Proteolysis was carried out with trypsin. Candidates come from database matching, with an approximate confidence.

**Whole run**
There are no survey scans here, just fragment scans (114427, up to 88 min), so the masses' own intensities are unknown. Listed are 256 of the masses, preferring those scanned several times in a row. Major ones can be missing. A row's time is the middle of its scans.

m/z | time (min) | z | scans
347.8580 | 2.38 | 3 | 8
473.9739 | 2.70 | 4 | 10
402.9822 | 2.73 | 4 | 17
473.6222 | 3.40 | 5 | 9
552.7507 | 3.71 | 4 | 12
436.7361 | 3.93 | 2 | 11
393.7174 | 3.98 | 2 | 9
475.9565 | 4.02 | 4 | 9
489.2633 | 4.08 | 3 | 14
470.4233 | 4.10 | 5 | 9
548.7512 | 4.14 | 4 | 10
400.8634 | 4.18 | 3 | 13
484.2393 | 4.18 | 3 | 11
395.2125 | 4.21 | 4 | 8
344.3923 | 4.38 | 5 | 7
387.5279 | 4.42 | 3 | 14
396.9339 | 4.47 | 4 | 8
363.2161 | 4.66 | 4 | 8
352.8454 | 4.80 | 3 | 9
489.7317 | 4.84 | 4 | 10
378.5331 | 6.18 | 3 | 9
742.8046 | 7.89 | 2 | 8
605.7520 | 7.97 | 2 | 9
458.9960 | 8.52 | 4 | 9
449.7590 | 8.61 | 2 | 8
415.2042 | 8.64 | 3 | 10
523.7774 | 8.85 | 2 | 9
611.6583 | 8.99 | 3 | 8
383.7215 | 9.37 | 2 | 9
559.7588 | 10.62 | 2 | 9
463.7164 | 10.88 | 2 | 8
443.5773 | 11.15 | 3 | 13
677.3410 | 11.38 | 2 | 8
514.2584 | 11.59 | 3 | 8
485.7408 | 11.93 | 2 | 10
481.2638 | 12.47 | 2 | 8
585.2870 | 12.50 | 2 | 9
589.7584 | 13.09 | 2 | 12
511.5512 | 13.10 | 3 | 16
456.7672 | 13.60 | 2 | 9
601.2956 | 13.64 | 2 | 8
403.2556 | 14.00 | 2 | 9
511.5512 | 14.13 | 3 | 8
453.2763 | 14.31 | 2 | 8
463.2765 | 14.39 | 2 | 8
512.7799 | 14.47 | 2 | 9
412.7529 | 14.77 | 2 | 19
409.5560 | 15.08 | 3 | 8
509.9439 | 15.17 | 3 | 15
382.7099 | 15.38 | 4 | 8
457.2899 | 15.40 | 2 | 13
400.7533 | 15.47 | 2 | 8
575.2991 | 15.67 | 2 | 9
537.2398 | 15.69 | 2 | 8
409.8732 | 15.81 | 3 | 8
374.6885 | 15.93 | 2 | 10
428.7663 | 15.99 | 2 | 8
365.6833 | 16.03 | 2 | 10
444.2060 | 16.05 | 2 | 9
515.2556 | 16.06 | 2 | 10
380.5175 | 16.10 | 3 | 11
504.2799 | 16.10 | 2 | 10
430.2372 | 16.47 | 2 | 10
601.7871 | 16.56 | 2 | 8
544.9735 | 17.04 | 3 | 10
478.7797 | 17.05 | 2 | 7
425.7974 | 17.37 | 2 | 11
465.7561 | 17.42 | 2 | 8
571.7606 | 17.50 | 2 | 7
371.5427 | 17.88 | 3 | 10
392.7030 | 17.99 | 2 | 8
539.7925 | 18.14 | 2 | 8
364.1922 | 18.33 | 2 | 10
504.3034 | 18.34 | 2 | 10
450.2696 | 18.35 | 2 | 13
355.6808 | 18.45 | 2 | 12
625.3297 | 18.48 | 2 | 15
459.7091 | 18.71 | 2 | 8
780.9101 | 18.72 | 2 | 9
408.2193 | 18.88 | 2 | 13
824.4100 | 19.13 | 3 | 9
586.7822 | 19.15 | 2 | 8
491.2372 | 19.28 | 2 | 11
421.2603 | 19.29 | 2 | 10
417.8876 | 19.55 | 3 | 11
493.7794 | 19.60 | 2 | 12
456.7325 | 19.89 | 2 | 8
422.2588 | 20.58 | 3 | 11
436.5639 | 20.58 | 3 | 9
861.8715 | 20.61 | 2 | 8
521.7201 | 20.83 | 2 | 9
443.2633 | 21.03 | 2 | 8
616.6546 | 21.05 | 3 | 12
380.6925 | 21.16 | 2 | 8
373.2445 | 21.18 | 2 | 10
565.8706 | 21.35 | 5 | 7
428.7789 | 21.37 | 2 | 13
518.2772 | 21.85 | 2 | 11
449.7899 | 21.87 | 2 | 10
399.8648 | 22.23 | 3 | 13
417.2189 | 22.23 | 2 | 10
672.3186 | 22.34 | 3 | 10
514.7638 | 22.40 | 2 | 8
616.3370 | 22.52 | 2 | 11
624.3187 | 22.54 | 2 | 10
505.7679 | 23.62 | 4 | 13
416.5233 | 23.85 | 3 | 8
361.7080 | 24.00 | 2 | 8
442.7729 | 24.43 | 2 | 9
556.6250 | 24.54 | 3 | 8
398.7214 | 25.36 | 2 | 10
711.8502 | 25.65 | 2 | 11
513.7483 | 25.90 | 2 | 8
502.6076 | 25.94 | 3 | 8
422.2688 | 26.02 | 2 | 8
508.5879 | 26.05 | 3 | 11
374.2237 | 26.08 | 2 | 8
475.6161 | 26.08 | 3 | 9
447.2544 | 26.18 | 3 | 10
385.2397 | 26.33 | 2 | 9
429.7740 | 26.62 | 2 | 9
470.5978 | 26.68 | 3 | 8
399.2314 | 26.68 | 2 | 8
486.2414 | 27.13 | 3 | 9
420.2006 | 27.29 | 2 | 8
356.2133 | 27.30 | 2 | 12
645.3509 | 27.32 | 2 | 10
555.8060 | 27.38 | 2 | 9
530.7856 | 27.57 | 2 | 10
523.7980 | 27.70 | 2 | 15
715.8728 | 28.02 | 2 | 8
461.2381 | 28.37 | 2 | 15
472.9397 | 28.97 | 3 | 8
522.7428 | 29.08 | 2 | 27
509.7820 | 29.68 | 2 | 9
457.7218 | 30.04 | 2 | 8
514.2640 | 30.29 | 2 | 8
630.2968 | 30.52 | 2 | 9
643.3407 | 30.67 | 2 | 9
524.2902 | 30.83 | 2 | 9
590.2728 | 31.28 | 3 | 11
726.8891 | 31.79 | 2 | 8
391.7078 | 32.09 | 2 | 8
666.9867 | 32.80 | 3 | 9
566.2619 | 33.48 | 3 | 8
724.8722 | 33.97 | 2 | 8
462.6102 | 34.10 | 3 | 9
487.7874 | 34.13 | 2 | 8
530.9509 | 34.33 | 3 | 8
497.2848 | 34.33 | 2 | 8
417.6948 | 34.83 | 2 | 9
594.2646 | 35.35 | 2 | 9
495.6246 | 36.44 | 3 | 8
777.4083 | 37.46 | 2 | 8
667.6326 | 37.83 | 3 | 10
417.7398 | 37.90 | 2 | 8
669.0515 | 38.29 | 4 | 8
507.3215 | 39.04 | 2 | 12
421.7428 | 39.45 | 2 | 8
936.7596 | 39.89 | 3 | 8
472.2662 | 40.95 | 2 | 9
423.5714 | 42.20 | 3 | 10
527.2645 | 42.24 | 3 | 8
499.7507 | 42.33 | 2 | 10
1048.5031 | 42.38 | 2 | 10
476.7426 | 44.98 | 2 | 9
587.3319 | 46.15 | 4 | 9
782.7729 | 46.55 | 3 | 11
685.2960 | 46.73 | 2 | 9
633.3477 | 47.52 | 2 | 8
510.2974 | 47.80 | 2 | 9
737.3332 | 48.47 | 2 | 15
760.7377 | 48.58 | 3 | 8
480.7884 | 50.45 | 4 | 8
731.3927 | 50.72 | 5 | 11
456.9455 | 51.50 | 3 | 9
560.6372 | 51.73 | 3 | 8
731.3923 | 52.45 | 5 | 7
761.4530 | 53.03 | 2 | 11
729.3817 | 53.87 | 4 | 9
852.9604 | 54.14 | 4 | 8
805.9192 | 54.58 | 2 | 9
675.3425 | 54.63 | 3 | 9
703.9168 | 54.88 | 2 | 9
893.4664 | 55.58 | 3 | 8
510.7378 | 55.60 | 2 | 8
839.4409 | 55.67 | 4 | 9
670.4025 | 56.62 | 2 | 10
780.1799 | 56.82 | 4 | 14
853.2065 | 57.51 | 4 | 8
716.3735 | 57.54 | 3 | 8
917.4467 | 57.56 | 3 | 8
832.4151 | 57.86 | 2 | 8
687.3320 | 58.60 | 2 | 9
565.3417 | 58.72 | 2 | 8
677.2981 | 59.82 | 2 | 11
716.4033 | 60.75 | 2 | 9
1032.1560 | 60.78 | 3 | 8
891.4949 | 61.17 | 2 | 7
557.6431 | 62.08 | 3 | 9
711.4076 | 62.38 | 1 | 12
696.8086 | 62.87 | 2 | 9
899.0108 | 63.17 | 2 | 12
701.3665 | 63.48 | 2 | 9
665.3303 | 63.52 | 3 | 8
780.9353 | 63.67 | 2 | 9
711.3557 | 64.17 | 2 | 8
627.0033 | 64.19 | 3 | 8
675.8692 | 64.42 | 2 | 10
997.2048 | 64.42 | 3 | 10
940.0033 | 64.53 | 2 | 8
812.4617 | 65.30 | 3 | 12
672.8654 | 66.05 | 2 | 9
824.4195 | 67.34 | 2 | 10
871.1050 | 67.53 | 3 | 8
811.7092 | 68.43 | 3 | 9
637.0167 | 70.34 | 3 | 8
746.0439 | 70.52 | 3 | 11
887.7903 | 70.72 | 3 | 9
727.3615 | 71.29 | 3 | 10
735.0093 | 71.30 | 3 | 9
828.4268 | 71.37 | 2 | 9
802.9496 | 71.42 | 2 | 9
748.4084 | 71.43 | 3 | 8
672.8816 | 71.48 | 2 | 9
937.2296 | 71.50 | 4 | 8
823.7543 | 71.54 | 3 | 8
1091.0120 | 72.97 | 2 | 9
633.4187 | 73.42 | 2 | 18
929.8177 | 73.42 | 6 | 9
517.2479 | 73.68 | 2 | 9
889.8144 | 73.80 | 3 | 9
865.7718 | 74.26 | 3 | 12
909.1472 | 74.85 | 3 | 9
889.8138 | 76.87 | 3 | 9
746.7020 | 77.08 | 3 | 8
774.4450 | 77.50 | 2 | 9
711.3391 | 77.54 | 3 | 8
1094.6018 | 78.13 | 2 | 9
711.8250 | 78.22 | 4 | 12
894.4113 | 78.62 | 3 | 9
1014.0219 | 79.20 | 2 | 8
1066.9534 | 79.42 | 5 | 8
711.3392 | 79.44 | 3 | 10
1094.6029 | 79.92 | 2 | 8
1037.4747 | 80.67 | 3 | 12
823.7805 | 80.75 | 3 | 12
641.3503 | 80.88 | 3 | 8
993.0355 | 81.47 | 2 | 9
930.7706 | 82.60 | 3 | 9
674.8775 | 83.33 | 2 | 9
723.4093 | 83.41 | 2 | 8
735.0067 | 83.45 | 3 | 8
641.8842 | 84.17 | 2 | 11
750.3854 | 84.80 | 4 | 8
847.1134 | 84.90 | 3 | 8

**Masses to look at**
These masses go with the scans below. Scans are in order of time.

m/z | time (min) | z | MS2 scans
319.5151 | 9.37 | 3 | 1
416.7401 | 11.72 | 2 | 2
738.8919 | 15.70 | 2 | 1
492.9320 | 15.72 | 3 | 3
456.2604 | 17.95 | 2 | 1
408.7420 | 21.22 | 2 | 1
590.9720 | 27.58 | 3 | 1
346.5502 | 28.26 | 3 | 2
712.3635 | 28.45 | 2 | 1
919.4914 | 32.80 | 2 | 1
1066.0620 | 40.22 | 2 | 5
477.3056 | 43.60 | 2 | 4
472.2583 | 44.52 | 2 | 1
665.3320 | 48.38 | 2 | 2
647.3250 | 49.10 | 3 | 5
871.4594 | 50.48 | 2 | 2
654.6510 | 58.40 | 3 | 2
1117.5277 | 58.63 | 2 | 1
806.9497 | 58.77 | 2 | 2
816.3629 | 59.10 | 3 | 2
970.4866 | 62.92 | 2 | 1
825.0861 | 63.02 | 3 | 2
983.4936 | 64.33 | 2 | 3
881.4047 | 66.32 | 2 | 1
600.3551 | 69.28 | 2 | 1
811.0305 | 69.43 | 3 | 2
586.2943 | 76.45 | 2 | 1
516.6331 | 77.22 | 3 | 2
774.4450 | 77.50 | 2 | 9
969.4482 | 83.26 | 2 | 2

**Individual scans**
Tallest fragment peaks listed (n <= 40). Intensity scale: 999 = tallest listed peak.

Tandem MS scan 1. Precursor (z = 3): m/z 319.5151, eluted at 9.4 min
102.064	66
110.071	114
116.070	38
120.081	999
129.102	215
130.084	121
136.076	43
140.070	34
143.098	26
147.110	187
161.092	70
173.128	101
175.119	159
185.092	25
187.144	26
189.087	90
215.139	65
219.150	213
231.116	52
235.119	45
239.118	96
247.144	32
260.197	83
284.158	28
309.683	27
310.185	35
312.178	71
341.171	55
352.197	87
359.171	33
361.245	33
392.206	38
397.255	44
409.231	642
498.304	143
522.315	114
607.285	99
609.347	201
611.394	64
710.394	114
Candidate peptides:
1. FVTSLPHR (confidence 99%)
Ion assignments: imm H = 110.071, imm F = 120.081, internal-TS-CO = 161.092, y1 = 175.119, internal-TS = 189.087, a2 = 219.150, internal-PH = 235.119, b2 = 247.144, y2 = 312.178, y3-NH3 = 392.206, y3 = 409.231, y4 = 522.315, y5 = 609.347, y6 = 710.394

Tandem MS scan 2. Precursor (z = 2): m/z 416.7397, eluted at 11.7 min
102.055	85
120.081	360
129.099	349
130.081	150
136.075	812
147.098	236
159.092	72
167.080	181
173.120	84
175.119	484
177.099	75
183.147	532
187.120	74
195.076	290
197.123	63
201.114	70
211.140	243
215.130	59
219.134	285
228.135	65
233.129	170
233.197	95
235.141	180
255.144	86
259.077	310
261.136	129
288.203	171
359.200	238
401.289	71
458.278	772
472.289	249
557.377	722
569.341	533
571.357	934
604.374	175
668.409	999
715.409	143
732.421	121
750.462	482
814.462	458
Candidate peptides:
1. QM[Oxidation]VGILR (confidence 98%)
Ion assignments: y1 = 175.119, b2-NH3 = 259.077, y2 = 288.203, y3 = 401.289, y5 = 557.377

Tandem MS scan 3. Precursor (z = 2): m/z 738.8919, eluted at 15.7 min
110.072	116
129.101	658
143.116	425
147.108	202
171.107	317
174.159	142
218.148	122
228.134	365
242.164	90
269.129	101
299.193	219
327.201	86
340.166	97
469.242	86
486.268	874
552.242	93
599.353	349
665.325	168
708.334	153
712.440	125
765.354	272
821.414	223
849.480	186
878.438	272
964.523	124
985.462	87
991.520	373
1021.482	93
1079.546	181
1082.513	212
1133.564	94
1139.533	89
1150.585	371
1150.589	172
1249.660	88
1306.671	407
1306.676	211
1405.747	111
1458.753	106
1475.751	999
Candidate peptides:
1. AVGVADDHILPGNAK (confidence 99%)
Ion assignments: imm H = 110.072, y1-H2O = 129.101, a2 = 143.116, y2 = 218.148, b3 = 228.134, b4 = 327.201, y5-NH3 = 469.242, y5 = 486.268, y6 = 599.353, y7 = 712.440, b8 = 765.354, b9 = 878.438, y9 = 964.523, b10 = 991.520, y10 = 1079.546, y11-NH3 = 1133.564, y11 = 1150.585, y12 = 1249.660, y13 = 1306.676, y14 = 1405.747

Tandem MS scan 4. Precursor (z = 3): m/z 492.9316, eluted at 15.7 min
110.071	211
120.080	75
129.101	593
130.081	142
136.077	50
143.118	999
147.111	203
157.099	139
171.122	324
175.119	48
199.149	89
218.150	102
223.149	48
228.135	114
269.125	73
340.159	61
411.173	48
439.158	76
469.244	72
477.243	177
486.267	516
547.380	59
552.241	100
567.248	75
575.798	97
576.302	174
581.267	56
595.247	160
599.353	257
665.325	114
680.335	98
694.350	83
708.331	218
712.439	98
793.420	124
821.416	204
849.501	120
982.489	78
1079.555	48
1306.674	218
Same neutral mass as scan 3, in a different charge state and at about the same time. The peaks in common include scan 3's b3, y2, y5, y6, y7, y10 and y13.
Candidate peptides:
1. AVGVADDHILPGNAK (confidence 99%)
Ion assignments: imm H = 110.071, y1-H2O = 129.101, a2 = 143.118, y1 = 147.111, internal-VG = 157.099, y2 = 218.150, b3 = 228.135, internal-PGN = 269.125, internal-ADDH = 439.158, y5-NH3 = 469.244, y5 = 486.267, y11^2 = 575.798, y6 = 599.353, y7 = 712.439, y8 = 849.501, y10 = 1079.555, y13 = 1306.674

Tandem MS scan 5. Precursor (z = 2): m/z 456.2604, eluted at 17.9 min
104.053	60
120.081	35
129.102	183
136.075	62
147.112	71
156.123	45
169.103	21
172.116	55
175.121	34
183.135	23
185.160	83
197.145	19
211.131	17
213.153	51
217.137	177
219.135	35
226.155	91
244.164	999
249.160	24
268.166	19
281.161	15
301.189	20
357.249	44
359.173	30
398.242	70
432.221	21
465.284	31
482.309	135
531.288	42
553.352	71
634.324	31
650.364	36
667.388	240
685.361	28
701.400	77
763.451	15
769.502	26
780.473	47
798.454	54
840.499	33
Candidate peptides:
1. MLNAPPLR (confidence 98%)
Ion assignments: imm M = 104.053, y1 = 175.121, a2 = 217.137, b3 = 359.173, y4-NH3 = 465.284, y4 = 482.309, y5 = 553.352, y6-NH3 = 650.364, y6 = 667.388, y7-NH3 = 763.451, y7 = 780.473
Looks chimeric with: LPGIVAEGR/2 at m/z 456.27, with b3 = 268.166, y4 = 432.221, y5 = 531.288, y7 = 701.400

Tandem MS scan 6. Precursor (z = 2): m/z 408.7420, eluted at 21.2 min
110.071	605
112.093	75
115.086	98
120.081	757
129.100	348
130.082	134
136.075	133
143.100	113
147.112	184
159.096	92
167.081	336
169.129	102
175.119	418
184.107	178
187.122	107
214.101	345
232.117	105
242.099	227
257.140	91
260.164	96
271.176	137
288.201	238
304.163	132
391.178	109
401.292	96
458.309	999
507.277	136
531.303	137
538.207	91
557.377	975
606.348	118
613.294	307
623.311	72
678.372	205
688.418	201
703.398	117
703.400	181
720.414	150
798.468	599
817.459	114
Compared with scan 2, the neutral mass is about 16.00 Da lighter. Recurring here: that scan's y1, y2, y3 and y5.
Candidate peptides:
1. QMVGILR (confidence 99%)
Ion assignments: y1 = 175.119, b2-H2O = 242.099, y2-NH3 = 271.176, y2 = 288.201, y3 = 401.292, y4 = 458.309, y5 = 557.377, y6 = 688.418

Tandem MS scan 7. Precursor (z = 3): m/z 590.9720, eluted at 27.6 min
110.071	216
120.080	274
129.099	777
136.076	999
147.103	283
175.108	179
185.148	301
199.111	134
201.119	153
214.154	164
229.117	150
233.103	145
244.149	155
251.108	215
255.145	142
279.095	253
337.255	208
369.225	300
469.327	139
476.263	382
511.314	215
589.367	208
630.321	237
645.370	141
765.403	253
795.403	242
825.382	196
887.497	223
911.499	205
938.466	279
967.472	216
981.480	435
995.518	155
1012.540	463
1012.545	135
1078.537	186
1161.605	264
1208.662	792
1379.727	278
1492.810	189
Candidate peptides:
1. YDIGNPVTGDKLEPPR (confidence 90%)
Ion assignments: imm Y = 136.076, y2-NH3 = 255.145, b2 = 279.095, y3 = 369.225, y8 = 911.499, y9-NH3 = 995.518, y9 = 1012.540, y11 = 1208.662, y13 = 1379.727, y14 = 1492.810

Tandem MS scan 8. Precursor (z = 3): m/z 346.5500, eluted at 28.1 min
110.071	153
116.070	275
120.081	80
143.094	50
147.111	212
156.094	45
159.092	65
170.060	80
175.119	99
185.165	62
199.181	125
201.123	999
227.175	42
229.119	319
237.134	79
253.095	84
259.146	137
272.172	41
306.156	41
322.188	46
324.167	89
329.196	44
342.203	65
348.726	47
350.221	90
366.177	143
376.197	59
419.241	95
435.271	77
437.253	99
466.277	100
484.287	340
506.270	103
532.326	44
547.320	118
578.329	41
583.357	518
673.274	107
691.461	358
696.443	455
Candidate peptides:
1. IDLIVHSLK (confidence 99%)
Ion assignments: imm H = 110.071, y1 = 147.111, internal-LI-CO = 199.181, a2 = 201.123, internal-LI = 227.175, b2 = 229.119, internal-VH = 237.134, internal-VHS-H2O = 306.156, internal-VHS = 324.167, b3 = 342.203, y6^2 = 348.726, internal-IVH = 350.221, internal-IVHS = 437.253, y4-H2O = 466.277, y4 = 484.287, y5 = 583.357, y6 = 696.443

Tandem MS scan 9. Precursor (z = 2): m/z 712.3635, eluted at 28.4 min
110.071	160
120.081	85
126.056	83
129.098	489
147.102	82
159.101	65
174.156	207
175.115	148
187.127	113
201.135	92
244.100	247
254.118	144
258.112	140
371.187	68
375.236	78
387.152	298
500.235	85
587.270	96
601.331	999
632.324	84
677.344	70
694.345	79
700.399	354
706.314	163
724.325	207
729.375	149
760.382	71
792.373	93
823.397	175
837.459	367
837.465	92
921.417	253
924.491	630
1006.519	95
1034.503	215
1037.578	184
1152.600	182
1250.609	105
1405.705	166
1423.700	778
Candidate peptides:
1. [Acetyl]-TQDLSHVPESIR (confidence 99%)
Ion assignments: imm H = 110.071, y3 = 375.236, b3 = 387.152, b4 = 500.235, b5 = 587.270, y5 = 601.331, y11-NH3^2 = 632.324, y6 = 700.399, b6-H2O = 706.314, b6 = 724.325, b7 = 823.397, y7 = 837.459, y8 = 924.491, y9 = 1037.578, y10 = 1152.600

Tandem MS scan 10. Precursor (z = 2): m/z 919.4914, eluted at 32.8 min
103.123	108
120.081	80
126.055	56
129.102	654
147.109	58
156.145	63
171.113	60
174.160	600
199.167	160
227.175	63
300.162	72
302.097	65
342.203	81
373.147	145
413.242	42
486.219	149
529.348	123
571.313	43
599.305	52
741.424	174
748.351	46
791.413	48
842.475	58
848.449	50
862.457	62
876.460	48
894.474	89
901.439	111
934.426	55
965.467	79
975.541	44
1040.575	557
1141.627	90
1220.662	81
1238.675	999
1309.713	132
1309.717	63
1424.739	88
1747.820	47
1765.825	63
Candidate peptides:
1. LIDADAPTPTTPDGVVVR isolated at M+1 (confidence 99%)
Ion assignments: b2 = 227.175, internal-DAD = 302.097, b3 = 342.203, b4 = 413.242, y5 = 529.348, y11^2 = 571.313, b6 = 599.305, y7 = 741.424, y8 = 842.475, y17^2 = 862.457, b9-H2O = 876.460, b9 = 894.474, y10 = 1040.575, y11 = 1141.627, y12-H2O = 1220.662, y12 = 1238.675, y13 = 1309.713, y14 = 1424.739

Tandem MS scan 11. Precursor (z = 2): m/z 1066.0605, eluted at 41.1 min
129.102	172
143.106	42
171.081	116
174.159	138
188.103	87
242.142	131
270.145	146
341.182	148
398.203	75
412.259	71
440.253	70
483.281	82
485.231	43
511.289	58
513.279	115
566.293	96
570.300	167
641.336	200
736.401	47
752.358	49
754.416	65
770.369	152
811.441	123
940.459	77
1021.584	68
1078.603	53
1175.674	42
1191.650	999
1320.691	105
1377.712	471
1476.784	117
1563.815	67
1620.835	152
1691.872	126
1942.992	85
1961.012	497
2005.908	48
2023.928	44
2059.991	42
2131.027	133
Candidate peptides:
1. KPDVSVQGEQVIVHPVDER (confidence 85%)
Ion assignments: b3 = 341.182, a4 = 412.259, b4 = 440.253, b7-H2O = 736.401, y6 = 752.358, b7 = 754.416, b8 = 811.441, b9 = 940.459, y10 = 1191.650, y11 = 1320.691, y12 = 1377.712, y15 = 1691.872

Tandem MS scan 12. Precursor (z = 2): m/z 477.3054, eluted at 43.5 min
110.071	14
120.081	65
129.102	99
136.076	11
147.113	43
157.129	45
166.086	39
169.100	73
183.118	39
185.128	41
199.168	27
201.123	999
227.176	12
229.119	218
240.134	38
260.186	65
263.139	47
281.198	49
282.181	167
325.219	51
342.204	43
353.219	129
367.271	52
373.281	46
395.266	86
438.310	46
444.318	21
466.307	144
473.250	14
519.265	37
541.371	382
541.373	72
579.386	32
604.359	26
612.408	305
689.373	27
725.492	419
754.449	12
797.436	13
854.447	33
Candidate peptides:
1. DIIAPALIK (confidence 99%)
Ion assignments: y1-H2O = 129.102, y1 = 147.113, internal-IA = 185.128, a2 = 201.123, internal-II = 227.176, b2 = 229.119, internal-APA = 240.134, internal-IAP = 282.181, b3 = 342.204, internal-IAPA = 353.219, y3 = 373.281, internal-IIAP = 395.266, y4 = 444.318, y5 = 541.371, y6 = 612.408, y7 = 725.492

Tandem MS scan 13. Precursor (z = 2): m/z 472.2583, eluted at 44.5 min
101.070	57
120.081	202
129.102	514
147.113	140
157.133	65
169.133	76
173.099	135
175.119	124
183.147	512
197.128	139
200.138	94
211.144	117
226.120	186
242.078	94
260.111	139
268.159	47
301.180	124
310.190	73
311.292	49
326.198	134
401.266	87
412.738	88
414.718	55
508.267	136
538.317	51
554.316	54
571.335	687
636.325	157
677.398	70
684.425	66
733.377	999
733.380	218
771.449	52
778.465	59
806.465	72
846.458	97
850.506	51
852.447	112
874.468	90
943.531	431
Candidate peptides:
1. PLPQWFR (confidence 99%)
Ion assignments: imm Q = 101.070, imm F = 120.081, y1 = 175.119, a2 = 183.147, b2 = 211.144, y3 = 508.267, y4 = 636.325, y5 = 733.377, y6 = 846.458

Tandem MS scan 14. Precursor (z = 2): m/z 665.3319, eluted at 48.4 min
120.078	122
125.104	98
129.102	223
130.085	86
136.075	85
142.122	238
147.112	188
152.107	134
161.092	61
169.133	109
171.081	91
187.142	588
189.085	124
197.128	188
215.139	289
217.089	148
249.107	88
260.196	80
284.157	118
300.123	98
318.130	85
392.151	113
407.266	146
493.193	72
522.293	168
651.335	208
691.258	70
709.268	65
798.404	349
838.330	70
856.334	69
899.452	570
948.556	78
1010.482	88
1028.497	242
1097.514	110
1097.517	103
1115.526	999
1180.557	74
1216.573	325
Candidate peptides:
1. LTSETFEDFIK (confidence 99%)
Ion assignments: y1-H2O = 129.102, y1-NH3 = 130.085, y1 = 147.112, internal-TS-CO = 161.092, a2 = 187.142, internal-TS = 189.085, b2-H2O = 197.128, b2 = 215.139, y2 = 260.196, b3-H2O = 284.157, internal-TSE = 318.130, y3 = 407.266, internal-TFED = 493.193, y4 = 522.293, y5 = 651.335, y6 = 798.404, y7 = 899.452, y8-H2O = 1010.482, y8 = 1028.497, y9-H2O = 1097.514, y9 = 1115.526, y10 = 1216.573

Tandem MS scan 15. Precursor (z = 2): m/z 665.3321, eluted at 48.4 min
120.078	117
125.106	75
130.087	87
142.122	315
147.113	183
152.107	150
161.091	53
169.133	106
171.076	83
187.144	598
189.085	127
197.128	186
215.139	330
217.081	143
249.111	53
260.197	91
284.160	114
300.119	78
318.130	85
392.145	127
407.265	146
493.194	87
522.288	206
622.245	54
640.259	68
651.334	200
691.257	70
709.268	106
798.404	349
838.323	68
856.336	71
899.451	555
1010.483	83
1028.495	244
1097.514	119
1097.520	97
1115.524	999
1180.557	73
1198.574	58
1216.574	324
Same precursor as scan 14 and at about the same time. The peaks in common include scan 14's y3, y4, y5, y6, y7, y8, y9 and y10.
Candidate peptides:
1. LTSETFEDFIK (confidence 99%)
Ion assignments: imm F = 120.078, y1-NH3 = 130.087, y1 = 147.113, internal-TS-CO = 161.091, internal-TS-H2O = 171.076, a2 = 187.144, internal-TS = 189.085, b2-H2O = 197.128, b2 = 215.139, internal-SE = 217.081, y2 = 260.197, b3-H2O = 284.160, internal-TSE-H2O = 300.119, internal-TSE = 318.130, internal-FED = 392.145, y3 = 407.265, internal-TFED = 493.194, y4 = 522.288, y5 = 651.334, y6 = 798.404, y7 = 899.451, y8-H2O = 1010.483, y8 = 1028.495, y9-H2O = 1097.514, y9 = 1115.524, y10 = 1216.574

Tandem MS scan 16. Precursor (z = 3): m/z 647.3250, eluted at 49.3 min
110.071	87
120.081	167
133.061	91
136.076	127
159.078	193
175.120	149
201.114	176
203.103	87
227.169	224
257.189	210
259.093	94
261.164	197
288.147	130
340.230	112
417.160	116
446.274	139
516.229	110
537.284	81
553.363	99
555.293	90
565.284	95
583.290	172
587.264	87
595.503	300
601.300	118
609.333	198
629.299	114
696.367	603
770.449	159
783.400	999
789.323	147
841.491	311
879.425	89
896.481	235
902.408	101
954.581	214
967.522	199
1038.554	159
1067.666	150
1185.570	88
Candidate peptides:
1. SAEEVASDIAALSSYGTIR (confidence 99%)
Ion assignments: imm Y = 136.076, b2 = 159.078, y1 = 175.120, internal-EE = 259.093, b4 = 417.160, y4 = 446.274, b5 = 516.229, b6 = 587.264, y5 = 609.333, y6 = 696.367, y7 = 783.400, b8 = 789.323, y8 = 896.481, b9 = 902.408, y9 = 967.522, y10 = 1038.554

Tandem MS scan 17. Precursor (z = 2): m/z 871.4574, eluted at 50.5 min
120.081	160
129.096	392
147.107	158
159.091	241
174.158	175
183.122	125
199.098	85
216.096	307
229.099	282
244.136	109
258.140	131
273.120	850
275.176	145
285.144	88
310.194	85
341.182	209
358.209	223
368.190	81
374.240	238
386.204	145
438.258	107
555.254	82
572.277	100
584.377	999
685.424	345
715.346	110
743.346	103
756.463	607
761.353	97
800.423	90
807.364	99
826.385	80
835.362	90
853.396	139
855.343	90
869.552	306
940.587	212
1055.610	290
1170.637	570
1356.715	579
Candidate peptides:
1. TNGLWDDAIATPIVQK (confidence 99%)
Ion assignments: imm W = 159.091, b2 = 216.096, b3 = 273.120, a4 = 358.209, b4-H2O = 368.190, y3 = 374.240, b4 = 386.204, b5-NH3 = 555.254, b5 = 572.277, y5 = 584.377, y6 = 685.424, y7 = 756.463, y8 = 869.552, y9 = 940.587, y10 = 1055.610, y11 = 1170.637, y12 = 1356.715

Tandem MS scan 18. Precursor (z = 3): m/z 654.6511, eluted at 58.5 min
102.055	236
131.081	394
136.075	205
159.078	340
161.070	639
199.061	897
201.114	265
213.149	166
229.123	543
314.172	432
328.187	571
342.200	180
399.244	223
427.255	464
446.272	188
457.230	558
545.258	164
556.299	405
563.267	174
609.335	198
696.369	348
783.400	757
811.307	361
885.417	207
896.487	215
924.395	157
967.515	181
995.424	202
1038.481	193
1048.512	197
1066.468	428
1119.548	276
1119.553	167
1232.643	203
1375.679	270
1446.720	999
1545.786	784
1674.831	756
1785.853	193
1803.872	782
Against scan 16, this peptide measures about 21.98 Da heavier. Recurring here: that scan's b2, y4, y5, y6, y7, y8 and y9. Shifted by that mass: that scan's b8 to 811.307, b9 to 924.395.
Candidate peptides:
1. SAEEVASDIAALSSYGTIR + a sodium ion in place of a proton (+21.982 Da) (site open) (confidence 90%)
Ion assignments: imm E = 102.055, a2 = 131.081, imm Y = 136.075, b2 = 159.078, y4 = 446.272, y5 = 609.335, y6 = 696.369, y7 = 783.400, b8 = 811.307, y8 = 896.487, b9 = 924.395, y9 = 967.515, b10 = 995.424, b11 = 1066.468, y13 = 1375.679, y14 = 1446.720, y15 = 1545.786, y16 = 1674.831, y17-H2O = 1785.853, y17 = 1803.872

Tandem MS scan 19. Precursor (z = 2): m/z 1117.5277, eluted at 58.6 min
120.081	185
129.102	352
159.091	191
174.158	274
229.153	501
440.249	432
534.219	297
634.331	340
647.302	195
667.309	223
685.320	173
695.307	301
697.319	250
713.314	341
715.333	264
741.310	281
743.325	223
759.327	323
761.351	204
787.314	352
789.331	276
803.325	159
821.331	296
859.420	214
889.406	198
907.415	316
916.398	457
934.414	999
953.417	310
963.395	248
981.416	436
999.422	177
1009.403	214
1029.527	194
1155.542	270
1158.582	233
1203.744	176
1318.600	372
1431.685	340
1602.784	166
Candidate peptides:
1. DSLWQSENLEAVVDEDVQR isolated at M+2 (confidence 45%)
Ion assignments: imm W = 159.091, y12-NH3^2 = 685.320, y6-H2O = 743.325, y6 = 761.351, y14 = 1602.784

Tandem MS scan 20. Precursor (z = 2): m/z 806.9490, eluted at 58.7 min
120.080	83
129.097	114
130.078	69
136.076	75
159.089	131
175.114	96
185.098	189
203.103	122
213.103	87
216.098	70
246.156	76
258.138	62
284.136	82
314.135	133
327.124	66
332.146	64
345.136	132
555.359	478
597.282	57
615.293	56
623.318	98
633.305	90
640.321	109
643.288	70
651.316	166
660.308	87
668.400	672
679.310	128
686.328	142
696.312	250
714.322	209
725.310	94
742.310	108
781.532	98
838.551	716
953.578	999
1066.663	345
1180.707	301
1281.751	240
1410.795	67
Candidate peptides:
1. TTETNLDGILPLVAR (confidence 99%)
Ion assignments: b2 = 203.103, internal-TN = 216.098, y2 = 246.156, b3-H2O = 314.135, b3 = 332.146, y5 = 555.359, b6-NH3 = 643.288, y7 = 781.532, y8 = 838.551, y9 = 953.578, y10 = 1066.663, y11 = 1180.707, y12 = 1281.751, y13 = 1410.795

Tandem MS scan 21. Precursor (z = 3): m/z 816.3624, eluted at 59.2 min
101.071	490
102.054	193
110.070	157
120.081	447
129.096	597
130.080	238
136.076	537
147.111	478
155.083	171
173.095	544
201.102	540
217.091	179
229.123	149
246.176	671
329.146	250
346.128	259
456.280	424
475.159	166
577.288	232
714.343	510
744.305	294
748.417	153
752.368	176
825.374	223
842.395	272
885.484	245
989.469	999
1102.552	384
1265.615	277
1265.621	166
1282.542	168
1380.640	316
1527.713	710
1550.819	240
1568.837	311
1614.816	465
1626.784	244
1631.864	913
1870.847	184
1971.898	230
Candidate peptides:
1. AEQM[Oxidation]TDEVFDYIFQHTDDVK (confidence 99%)
Ion assignments: imm Q = 101.071, imm E = 102.054, imm H = 110.070, imm F = 120.081, imm Y = 136.076, y1 = 147.111, a2 = 173.095, b3 = 329.146, y5 = 577.288, y6 = 714.343, y7-NH3 = 825.374, y7 = 842.395, y8 = 989.469, y9 = 1102.552, y10 = 1265.615, y11 = 1380.640, y12 = 1527.713, y13 = 1626.784, y15 = 1870.847, y16 = 1971.898

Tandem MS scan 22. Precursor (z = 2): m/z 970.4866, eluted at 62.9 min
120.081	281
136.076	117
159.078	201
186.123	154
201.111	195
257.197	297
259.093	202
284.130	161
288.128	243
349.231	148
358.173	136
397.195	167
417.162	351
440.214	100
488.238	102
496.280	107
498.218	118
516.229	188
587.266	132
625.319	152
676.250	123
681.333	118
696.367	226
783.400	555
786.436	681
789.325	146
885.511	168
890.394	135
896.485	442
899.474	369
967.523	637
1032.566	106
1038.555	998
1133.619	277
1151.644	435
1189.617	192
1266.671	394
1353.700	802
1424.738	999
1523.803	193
Same neutral mass as scan 16, at another charge, but 14 min later. Recurring here: scan 16's b5, b6, b8, y6, y7, y8, y9 and y10.
Candidate peptides:
1. SAEEVASDIAALSSYGTIR (confidence 99%)
Ion assignments: imm Y = 136.076, b2 = 159.078, internal-EE = 259.093, b4 = 417.162, a5 = 488.238, b5-H2O = 498.218, b5 = 516.229, b6 = 587.266, y12-NH3^2 = 625.319, y6 = 696.367, y7 = 783.400, b8 = 789.325, y8 = 896.485, y9 = 967.523, y10 = 1038.555, y11 = 1151.644, y12 = 1266.671, y13 = 1353.700, y14 = 1424.738, y15 = 1523.803

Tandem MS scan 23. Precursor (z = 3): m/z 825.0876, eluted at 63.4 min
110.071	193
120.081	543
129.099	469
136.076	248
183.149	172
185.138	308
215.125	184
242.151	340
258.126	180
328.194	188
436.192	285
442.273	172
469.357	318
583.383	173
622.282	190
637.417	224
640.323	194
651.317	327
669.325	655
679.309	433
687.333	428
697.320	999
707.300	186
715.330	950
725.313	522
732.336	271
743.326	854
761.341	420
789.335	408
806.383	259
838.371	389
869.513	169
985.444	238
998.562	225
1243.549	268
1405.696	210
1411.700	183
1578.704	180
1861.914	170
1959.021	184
Candidate peptides:
1. HQQEDSLFQEMVEISQAVKPK isolated at M+2 (confidence 30%)
Ion assignments: imm H = 110.071, imm F = 120.081, b7 = 838.371, b8 = 985.444

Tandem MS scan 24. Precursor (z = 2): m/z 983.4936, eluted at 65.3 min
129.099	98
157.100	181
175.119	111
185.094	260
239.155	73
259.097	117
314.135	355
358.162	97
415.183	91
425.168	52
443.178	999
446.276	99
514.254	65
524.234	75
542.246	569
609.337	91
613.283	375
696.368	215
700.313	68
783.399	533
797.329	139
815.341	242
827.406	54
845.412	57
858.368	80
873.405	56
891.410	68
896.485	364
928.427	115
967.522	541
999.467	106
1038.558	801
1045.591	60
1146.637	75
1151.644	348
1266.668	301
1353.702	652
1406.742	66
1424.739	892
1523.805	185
Relative to scan 22, the neutral mass is about 26.01 Da heavier. Shared peaks include scan 22's y8, y9, y10, y11, y12, y13, y14 and y15. Moved by the same mass: that scan's b2 to 185.094, b4 to 443.178, b5 to 542.246, b6 to 613.283, b8 to 815.341.
Candidate peptides:
1. [Delta:H(2)C(2)]-SAEEVASDIAALSSYGTIR (confidence 85%)
Ion assignments: a2 = 157.100, y1 = 175.119, b2 = 185.094, b3 = 314.135, internal-EEV = 358.162, a4 = 415.183, b4-H2O = 425.168, b4 = 443.178, y4 = 446.276, a5 = 514.254, b5-H2O = 524.234, b5 = 542.246, y5 = 609.337, b6 = 613.283, y6 = 696.368, b7 = 700.313, y7 = 783.399, b8-H2O = 797.329, b8 = 815.341, y8 = 896.485, b9 = 928.427, y9 = 967.522, b10 = 999.467, y10 = 1038.558, y11 = 1151.644, y12 = 1266.668, y13 = 1353.702, y14 = 1424.739, y15 = 1523.805

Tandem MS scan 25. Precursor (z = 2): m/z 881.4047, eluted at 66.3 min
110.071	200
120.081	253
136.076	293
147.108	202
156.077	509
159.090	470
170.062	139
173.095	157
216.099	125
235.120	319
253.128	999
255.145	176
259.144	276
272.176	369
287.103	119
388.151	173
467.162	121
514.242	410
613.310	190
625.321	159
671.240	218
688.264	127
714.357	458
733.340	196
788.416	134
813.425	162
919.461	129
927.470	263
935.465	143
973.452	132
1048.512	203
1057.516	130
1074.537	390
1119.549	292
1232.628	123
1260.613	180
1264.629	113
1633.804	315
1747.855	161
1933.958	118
Candidate peptides:
1. DGNTNWFNVTVFNPH (confidence 99%)
Ion assignments: imm H = 110.071, imm F = 120.081, y1 = 156.077, imm W = 159.090, internal-NT = 216.099, y2-H2O = 235.120, y2 = 253.128, b3 = 287.103, b4 = 388.151, y4 = 514.242, y5 = 613.310, b6-NH3 = 671.240, b6 = 688.264, y6 = 714.357, y7 = 813.425, y8 = 927.470, y9-NH3 = 1057.516, y9 = 1074.537, y10 = 1260.613

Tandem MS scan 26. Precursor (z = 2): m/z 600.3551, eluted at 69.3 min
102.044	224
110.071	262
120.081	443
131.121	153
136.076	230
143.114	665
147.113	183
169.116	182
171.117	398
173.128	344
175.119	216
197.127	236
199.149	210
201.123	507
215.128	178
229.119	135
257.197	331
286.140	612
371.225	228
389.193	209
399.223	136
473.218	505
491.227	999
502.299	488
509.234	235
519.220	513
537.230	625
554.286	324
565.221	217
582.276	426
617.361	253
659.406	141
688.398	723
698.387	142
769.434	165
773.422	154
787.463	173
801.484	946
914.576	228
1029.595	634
Candidate peptides:
1. AVDILADILTR (confidence 99%)
Ion assignments: y1 = 175.119, b3 = 286.140, b4 = 399.223, y5 = 617.361, y6 = 688.398, y7 = 801.484, y8 = 914.576, y9 = 1029.595

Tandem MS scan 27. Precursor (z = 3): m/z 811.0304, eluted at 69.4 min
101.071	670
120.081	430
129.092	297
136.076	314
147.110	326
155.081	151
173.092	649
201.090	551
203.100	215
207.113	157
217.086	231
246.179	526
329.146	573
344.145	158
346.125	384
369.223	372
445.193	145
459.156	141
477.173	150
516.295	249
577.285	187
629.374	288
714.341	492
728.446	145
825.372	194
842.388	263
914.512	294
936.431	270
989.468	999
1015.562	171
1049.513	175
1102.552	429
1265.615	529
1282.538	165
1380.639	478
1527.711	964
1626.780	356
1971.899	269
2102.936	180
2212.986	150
Relative to scan 21, the neutral mass is about 16.00 Da lighter. Shared peaks include scan 21's y6, y8, y9, y10, y11, y12, y13 and y16.
Candidate peptides:
1. AEQMTDEVFDYIFQHTDDVK (confidence 99%)
Ion assignments: imm Q = 101.071, imm F = 120.081, imm Y = 136.076, y1 = 147.110, a2 = 173.092, y2 = 246.179, b3 = 329.146, internal-DEV = 344.145, internal-TDE = 346.125, internal-TDEV = 445.193, y5 = 577.285, y6 = 714.341, y7-NH3 = 825.372, y8 = 989.468, y9 = 1102.552, y10 = 1265.615, y11 = 1380.639, y12 = 1527.711, y13 = 1626.780, y16 = 1971.899, y17 = 2102.936, y18-H2O = 2212.986

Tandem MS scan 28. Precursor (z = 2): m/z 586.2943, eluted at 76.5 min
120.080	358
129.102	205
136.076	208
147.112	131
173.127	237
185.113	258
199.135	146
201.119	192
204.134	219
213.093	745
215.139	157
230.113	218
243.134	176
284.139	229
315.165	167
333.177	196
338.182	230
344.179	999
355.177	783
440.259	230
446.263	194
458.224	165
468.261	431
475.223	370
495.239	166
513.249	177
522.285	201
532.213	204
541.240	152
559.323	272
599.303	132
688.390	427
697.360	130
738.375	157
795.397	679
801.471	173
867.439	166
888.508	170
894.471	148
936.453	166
Candidate peptides:
1. TQPWAIMPDL (confidence 65%)
Ion assignments: b2 = 230.113, y3 = 344.179, y4 = 475.223, b4-H2O = 495.239, b4 = 513.249, b6 = 697.360

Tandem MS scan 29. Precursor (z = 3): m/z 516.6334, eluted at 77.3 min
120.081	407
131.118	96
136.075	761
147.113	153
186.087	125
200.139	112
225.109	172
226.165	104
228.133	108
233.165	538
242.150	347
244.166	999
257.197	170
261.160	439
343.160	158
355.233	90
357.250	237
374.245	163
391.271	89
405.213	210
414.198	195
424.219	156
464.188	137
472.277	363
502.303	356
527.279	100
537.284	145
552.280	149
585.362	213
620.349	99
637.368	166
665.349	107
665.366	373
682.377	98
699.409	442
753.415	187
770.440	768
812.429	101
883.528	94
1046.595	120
Candidate peptides:
1. FILQYLANIDLPK (confidence 99%)
Ion assignments: imm F = 120.081, imm Y = 136.075, y1 = 147.113, internal-AN = 186.087, internal-NI-CO = 200.139, internal-NI = 228.133, a2 = 233.165, internal-LQ = 242.150, y2 = 244.166, b2 = 261.160, internal-NID = 343.160, internal-ILQ = 355.233, y3 = 357.250, b3 = 374.245, internal-LQY = 405.213, internal-ANID = 414.198, y4 = 472.277, b4 = 502.303, y5 = 585.362, a5 = 637.368, b5 = 665.366, y6-NH3 = 682.377, y6 = 699.409, y7-NH3 = 753.415, y7 = 770.440, y8 = 883.528, y9 = 1046.595

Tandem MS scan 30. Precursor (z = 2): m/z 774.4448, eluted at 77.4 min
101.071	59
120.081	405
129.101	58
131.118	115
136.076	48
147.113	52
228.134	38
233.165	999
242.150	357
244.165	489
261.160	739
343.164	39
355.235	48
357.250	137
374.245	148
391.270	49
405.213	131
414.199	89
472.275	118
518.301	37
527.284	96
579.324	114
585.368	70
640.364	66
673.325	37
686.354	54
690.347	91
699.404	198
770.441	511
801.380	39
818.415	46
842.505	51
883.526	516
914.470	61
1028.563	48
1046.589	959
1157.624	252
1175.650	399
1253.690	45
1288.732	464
The same neutral mass as scan 29, at another charge and at about the same time. The peaks in common include that scan's y1, y2, y3, y4, y6, y7, y8 and y9.
Candidate peptides:
1. FILQYLANIDLPK (confidence 99%)
Ion assignments: imm Q = 101.071, imm F = 120.081, y1-H2O = 129.101, imm Y = 136.076, y1 = 147.113, internal-NI = 228.134, a2 = 233.165, internal-LQ = 242.150, y2 = 244.165, b2 = 261.160, internal-NID = 343.164, internal-ILQ = 355.235, y3 = 357.250, b3 = 374.245, internal-LQY = 405.213, internal-ANID = 414.199, y4 = 472.275, internal-ILQY = 518.301, y6 = 699.404, y7 = 770.441, y8 = 883.526, y9 = 1046.589, y10-NH3 = 1157.624

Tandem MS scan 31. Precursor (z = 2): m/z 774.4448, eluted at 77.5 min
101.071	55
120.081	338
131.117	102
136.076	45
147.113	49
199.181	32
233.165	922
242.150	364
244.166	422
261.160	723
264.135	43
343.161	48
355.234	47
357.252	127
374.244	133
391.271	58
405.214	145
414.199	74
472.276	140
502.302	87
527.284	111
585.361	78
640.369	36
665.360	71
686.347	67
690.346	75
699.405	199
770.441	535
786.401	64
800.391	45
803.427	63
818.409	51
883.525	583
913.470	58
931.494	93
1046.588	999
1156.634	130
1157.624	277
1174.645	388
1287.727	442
Same precursor as scan 30 and at about the same time. The peaks in common include that scan's y1, y2, y3, y4, y6, y7, y8 and y9.
Candidate peptides:
1. FILQYLANIDLPK (confidence 99%)
Ion assignments: imm Q = 101.071, imm F = 120.081, imm Y = 136.076, y1 = 147.113, a2 = 233.165, internal-LQ = 242.150, y2 = 244.166, b2 = 261.160, internal-NID = 343.161, internal-ILQ = 355.234, y3 = 357.252, b3 = 374.244, internal-LQY = 405.214, internal-ANID = 414.199, y4 = 472.276, b4 = 502.302, y5 = 585.361, b5 = 665.360, y6 = 699.405, y7 = 770.441, y8 = 883.525, y9 = 1046.588, y10-H2O = 1156.634, y10-NH3 = 1157.624, y10 = 1174.645, y11 = 1287.727

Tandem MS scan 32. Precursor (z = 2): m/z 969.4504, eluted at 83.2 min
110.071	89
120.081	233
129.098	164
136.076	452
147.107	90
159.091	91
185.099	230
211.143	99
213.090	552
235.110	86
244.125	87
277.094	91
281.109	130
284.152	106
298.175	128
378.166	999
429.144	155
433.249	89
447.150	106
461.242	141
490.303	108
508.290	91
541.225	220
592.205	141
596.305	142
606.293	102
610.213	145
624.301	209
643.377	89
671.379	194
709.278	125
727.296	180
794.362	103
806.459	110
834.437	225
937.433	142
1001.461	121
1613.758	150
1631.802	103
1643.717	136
Candidate peptides:
1. EM[Oxidation]STYVPLPSIYYPDF (confidence 90%)
Ion assignments: imm F = 120.081, imm Y = 136.076, internal-PL = 211.143, internal-LPS = 298.175, y3 = 378.166, b4-H2O = 447.150, internal-TYVP = 461.242, y4 = 541.225, b5-H2O = 610.213, internal-PSIYY = 624.301, internal-PLPSIY = 671.379, b6-H2O = 709.278, b6 = 727.296, b8 = 937.433, y8 = 1001.461

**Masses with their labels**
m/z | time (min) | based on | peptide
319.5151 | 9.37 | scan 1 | FVTSLPHR
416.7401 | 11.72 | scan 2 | QM[Oxidation]VGILR
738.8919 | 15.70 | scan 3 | AVGVADDHILPGNAK
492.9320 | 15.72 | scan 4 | AVGVADDHILPGNAK
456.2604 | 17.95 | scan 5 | MLNAPPLR
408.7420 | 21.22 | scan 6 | QMVGILR
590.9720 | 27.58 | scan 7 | YDIGNPVTGDKLEPPR
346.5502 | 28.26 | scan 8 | IDLIVHSLK
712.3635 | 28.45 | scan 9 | [Acetyl]-TQDLSHVPESIR
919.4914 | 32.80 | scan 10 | LIDADAPTPTTPDGVVVR isolated at M+1
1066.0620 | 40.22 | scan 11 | KPDVSVQGEQVIVHPVDER
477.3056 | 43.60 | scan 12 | DIIAPALIK
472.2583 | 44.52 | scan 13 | PLPQWFR
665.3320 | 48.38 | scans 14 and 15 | LTSETFEDFIK
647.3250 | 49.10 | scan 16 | SAEEVASDIAALSSYGTIR
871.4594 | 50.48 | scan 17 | TNGLWDDAIATPIVQK
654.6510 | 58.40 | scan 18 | SAEEVASDIAALSSYGTIR + a sodium ion in place of a proton (+21.982 Da) (site open)
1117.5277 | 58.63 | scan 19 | DSLWQSENLEAVVDEDVQR isolated at M+2 (only a guess)
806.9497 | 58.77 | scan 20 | TTETNLDGILPLVAR
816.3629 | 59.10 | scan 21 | AEQM[Oxidation]TDEVFDYIFQHTDDVK
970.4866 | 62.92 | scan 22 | SAEEVASDIAALSSYGTIR
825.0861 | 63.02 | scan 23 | HQQEDSLFQEMVEISQAVKPK isolated at M+2 (only a guess)
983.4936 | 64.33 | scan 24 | [Delta:H(2)C(2)]-SAEEVASDIAALSSYGTIR
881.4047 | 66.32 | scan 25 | DGNTNWFNVTVFNPH
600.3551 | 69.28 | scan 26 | AVDILADILTR
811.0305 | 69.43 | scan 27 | AEQMTDEVFDYIFQHTDDVK
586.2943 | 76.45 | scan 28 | TQPWAIMPDL (uncertain)
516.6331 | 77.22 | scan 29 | FILQYLANIDLPK
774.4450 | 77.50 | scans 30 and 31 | FILQYLANIDLPK
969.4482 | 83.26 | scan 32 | EM[Oxidation]STYVPLPSIYYPDF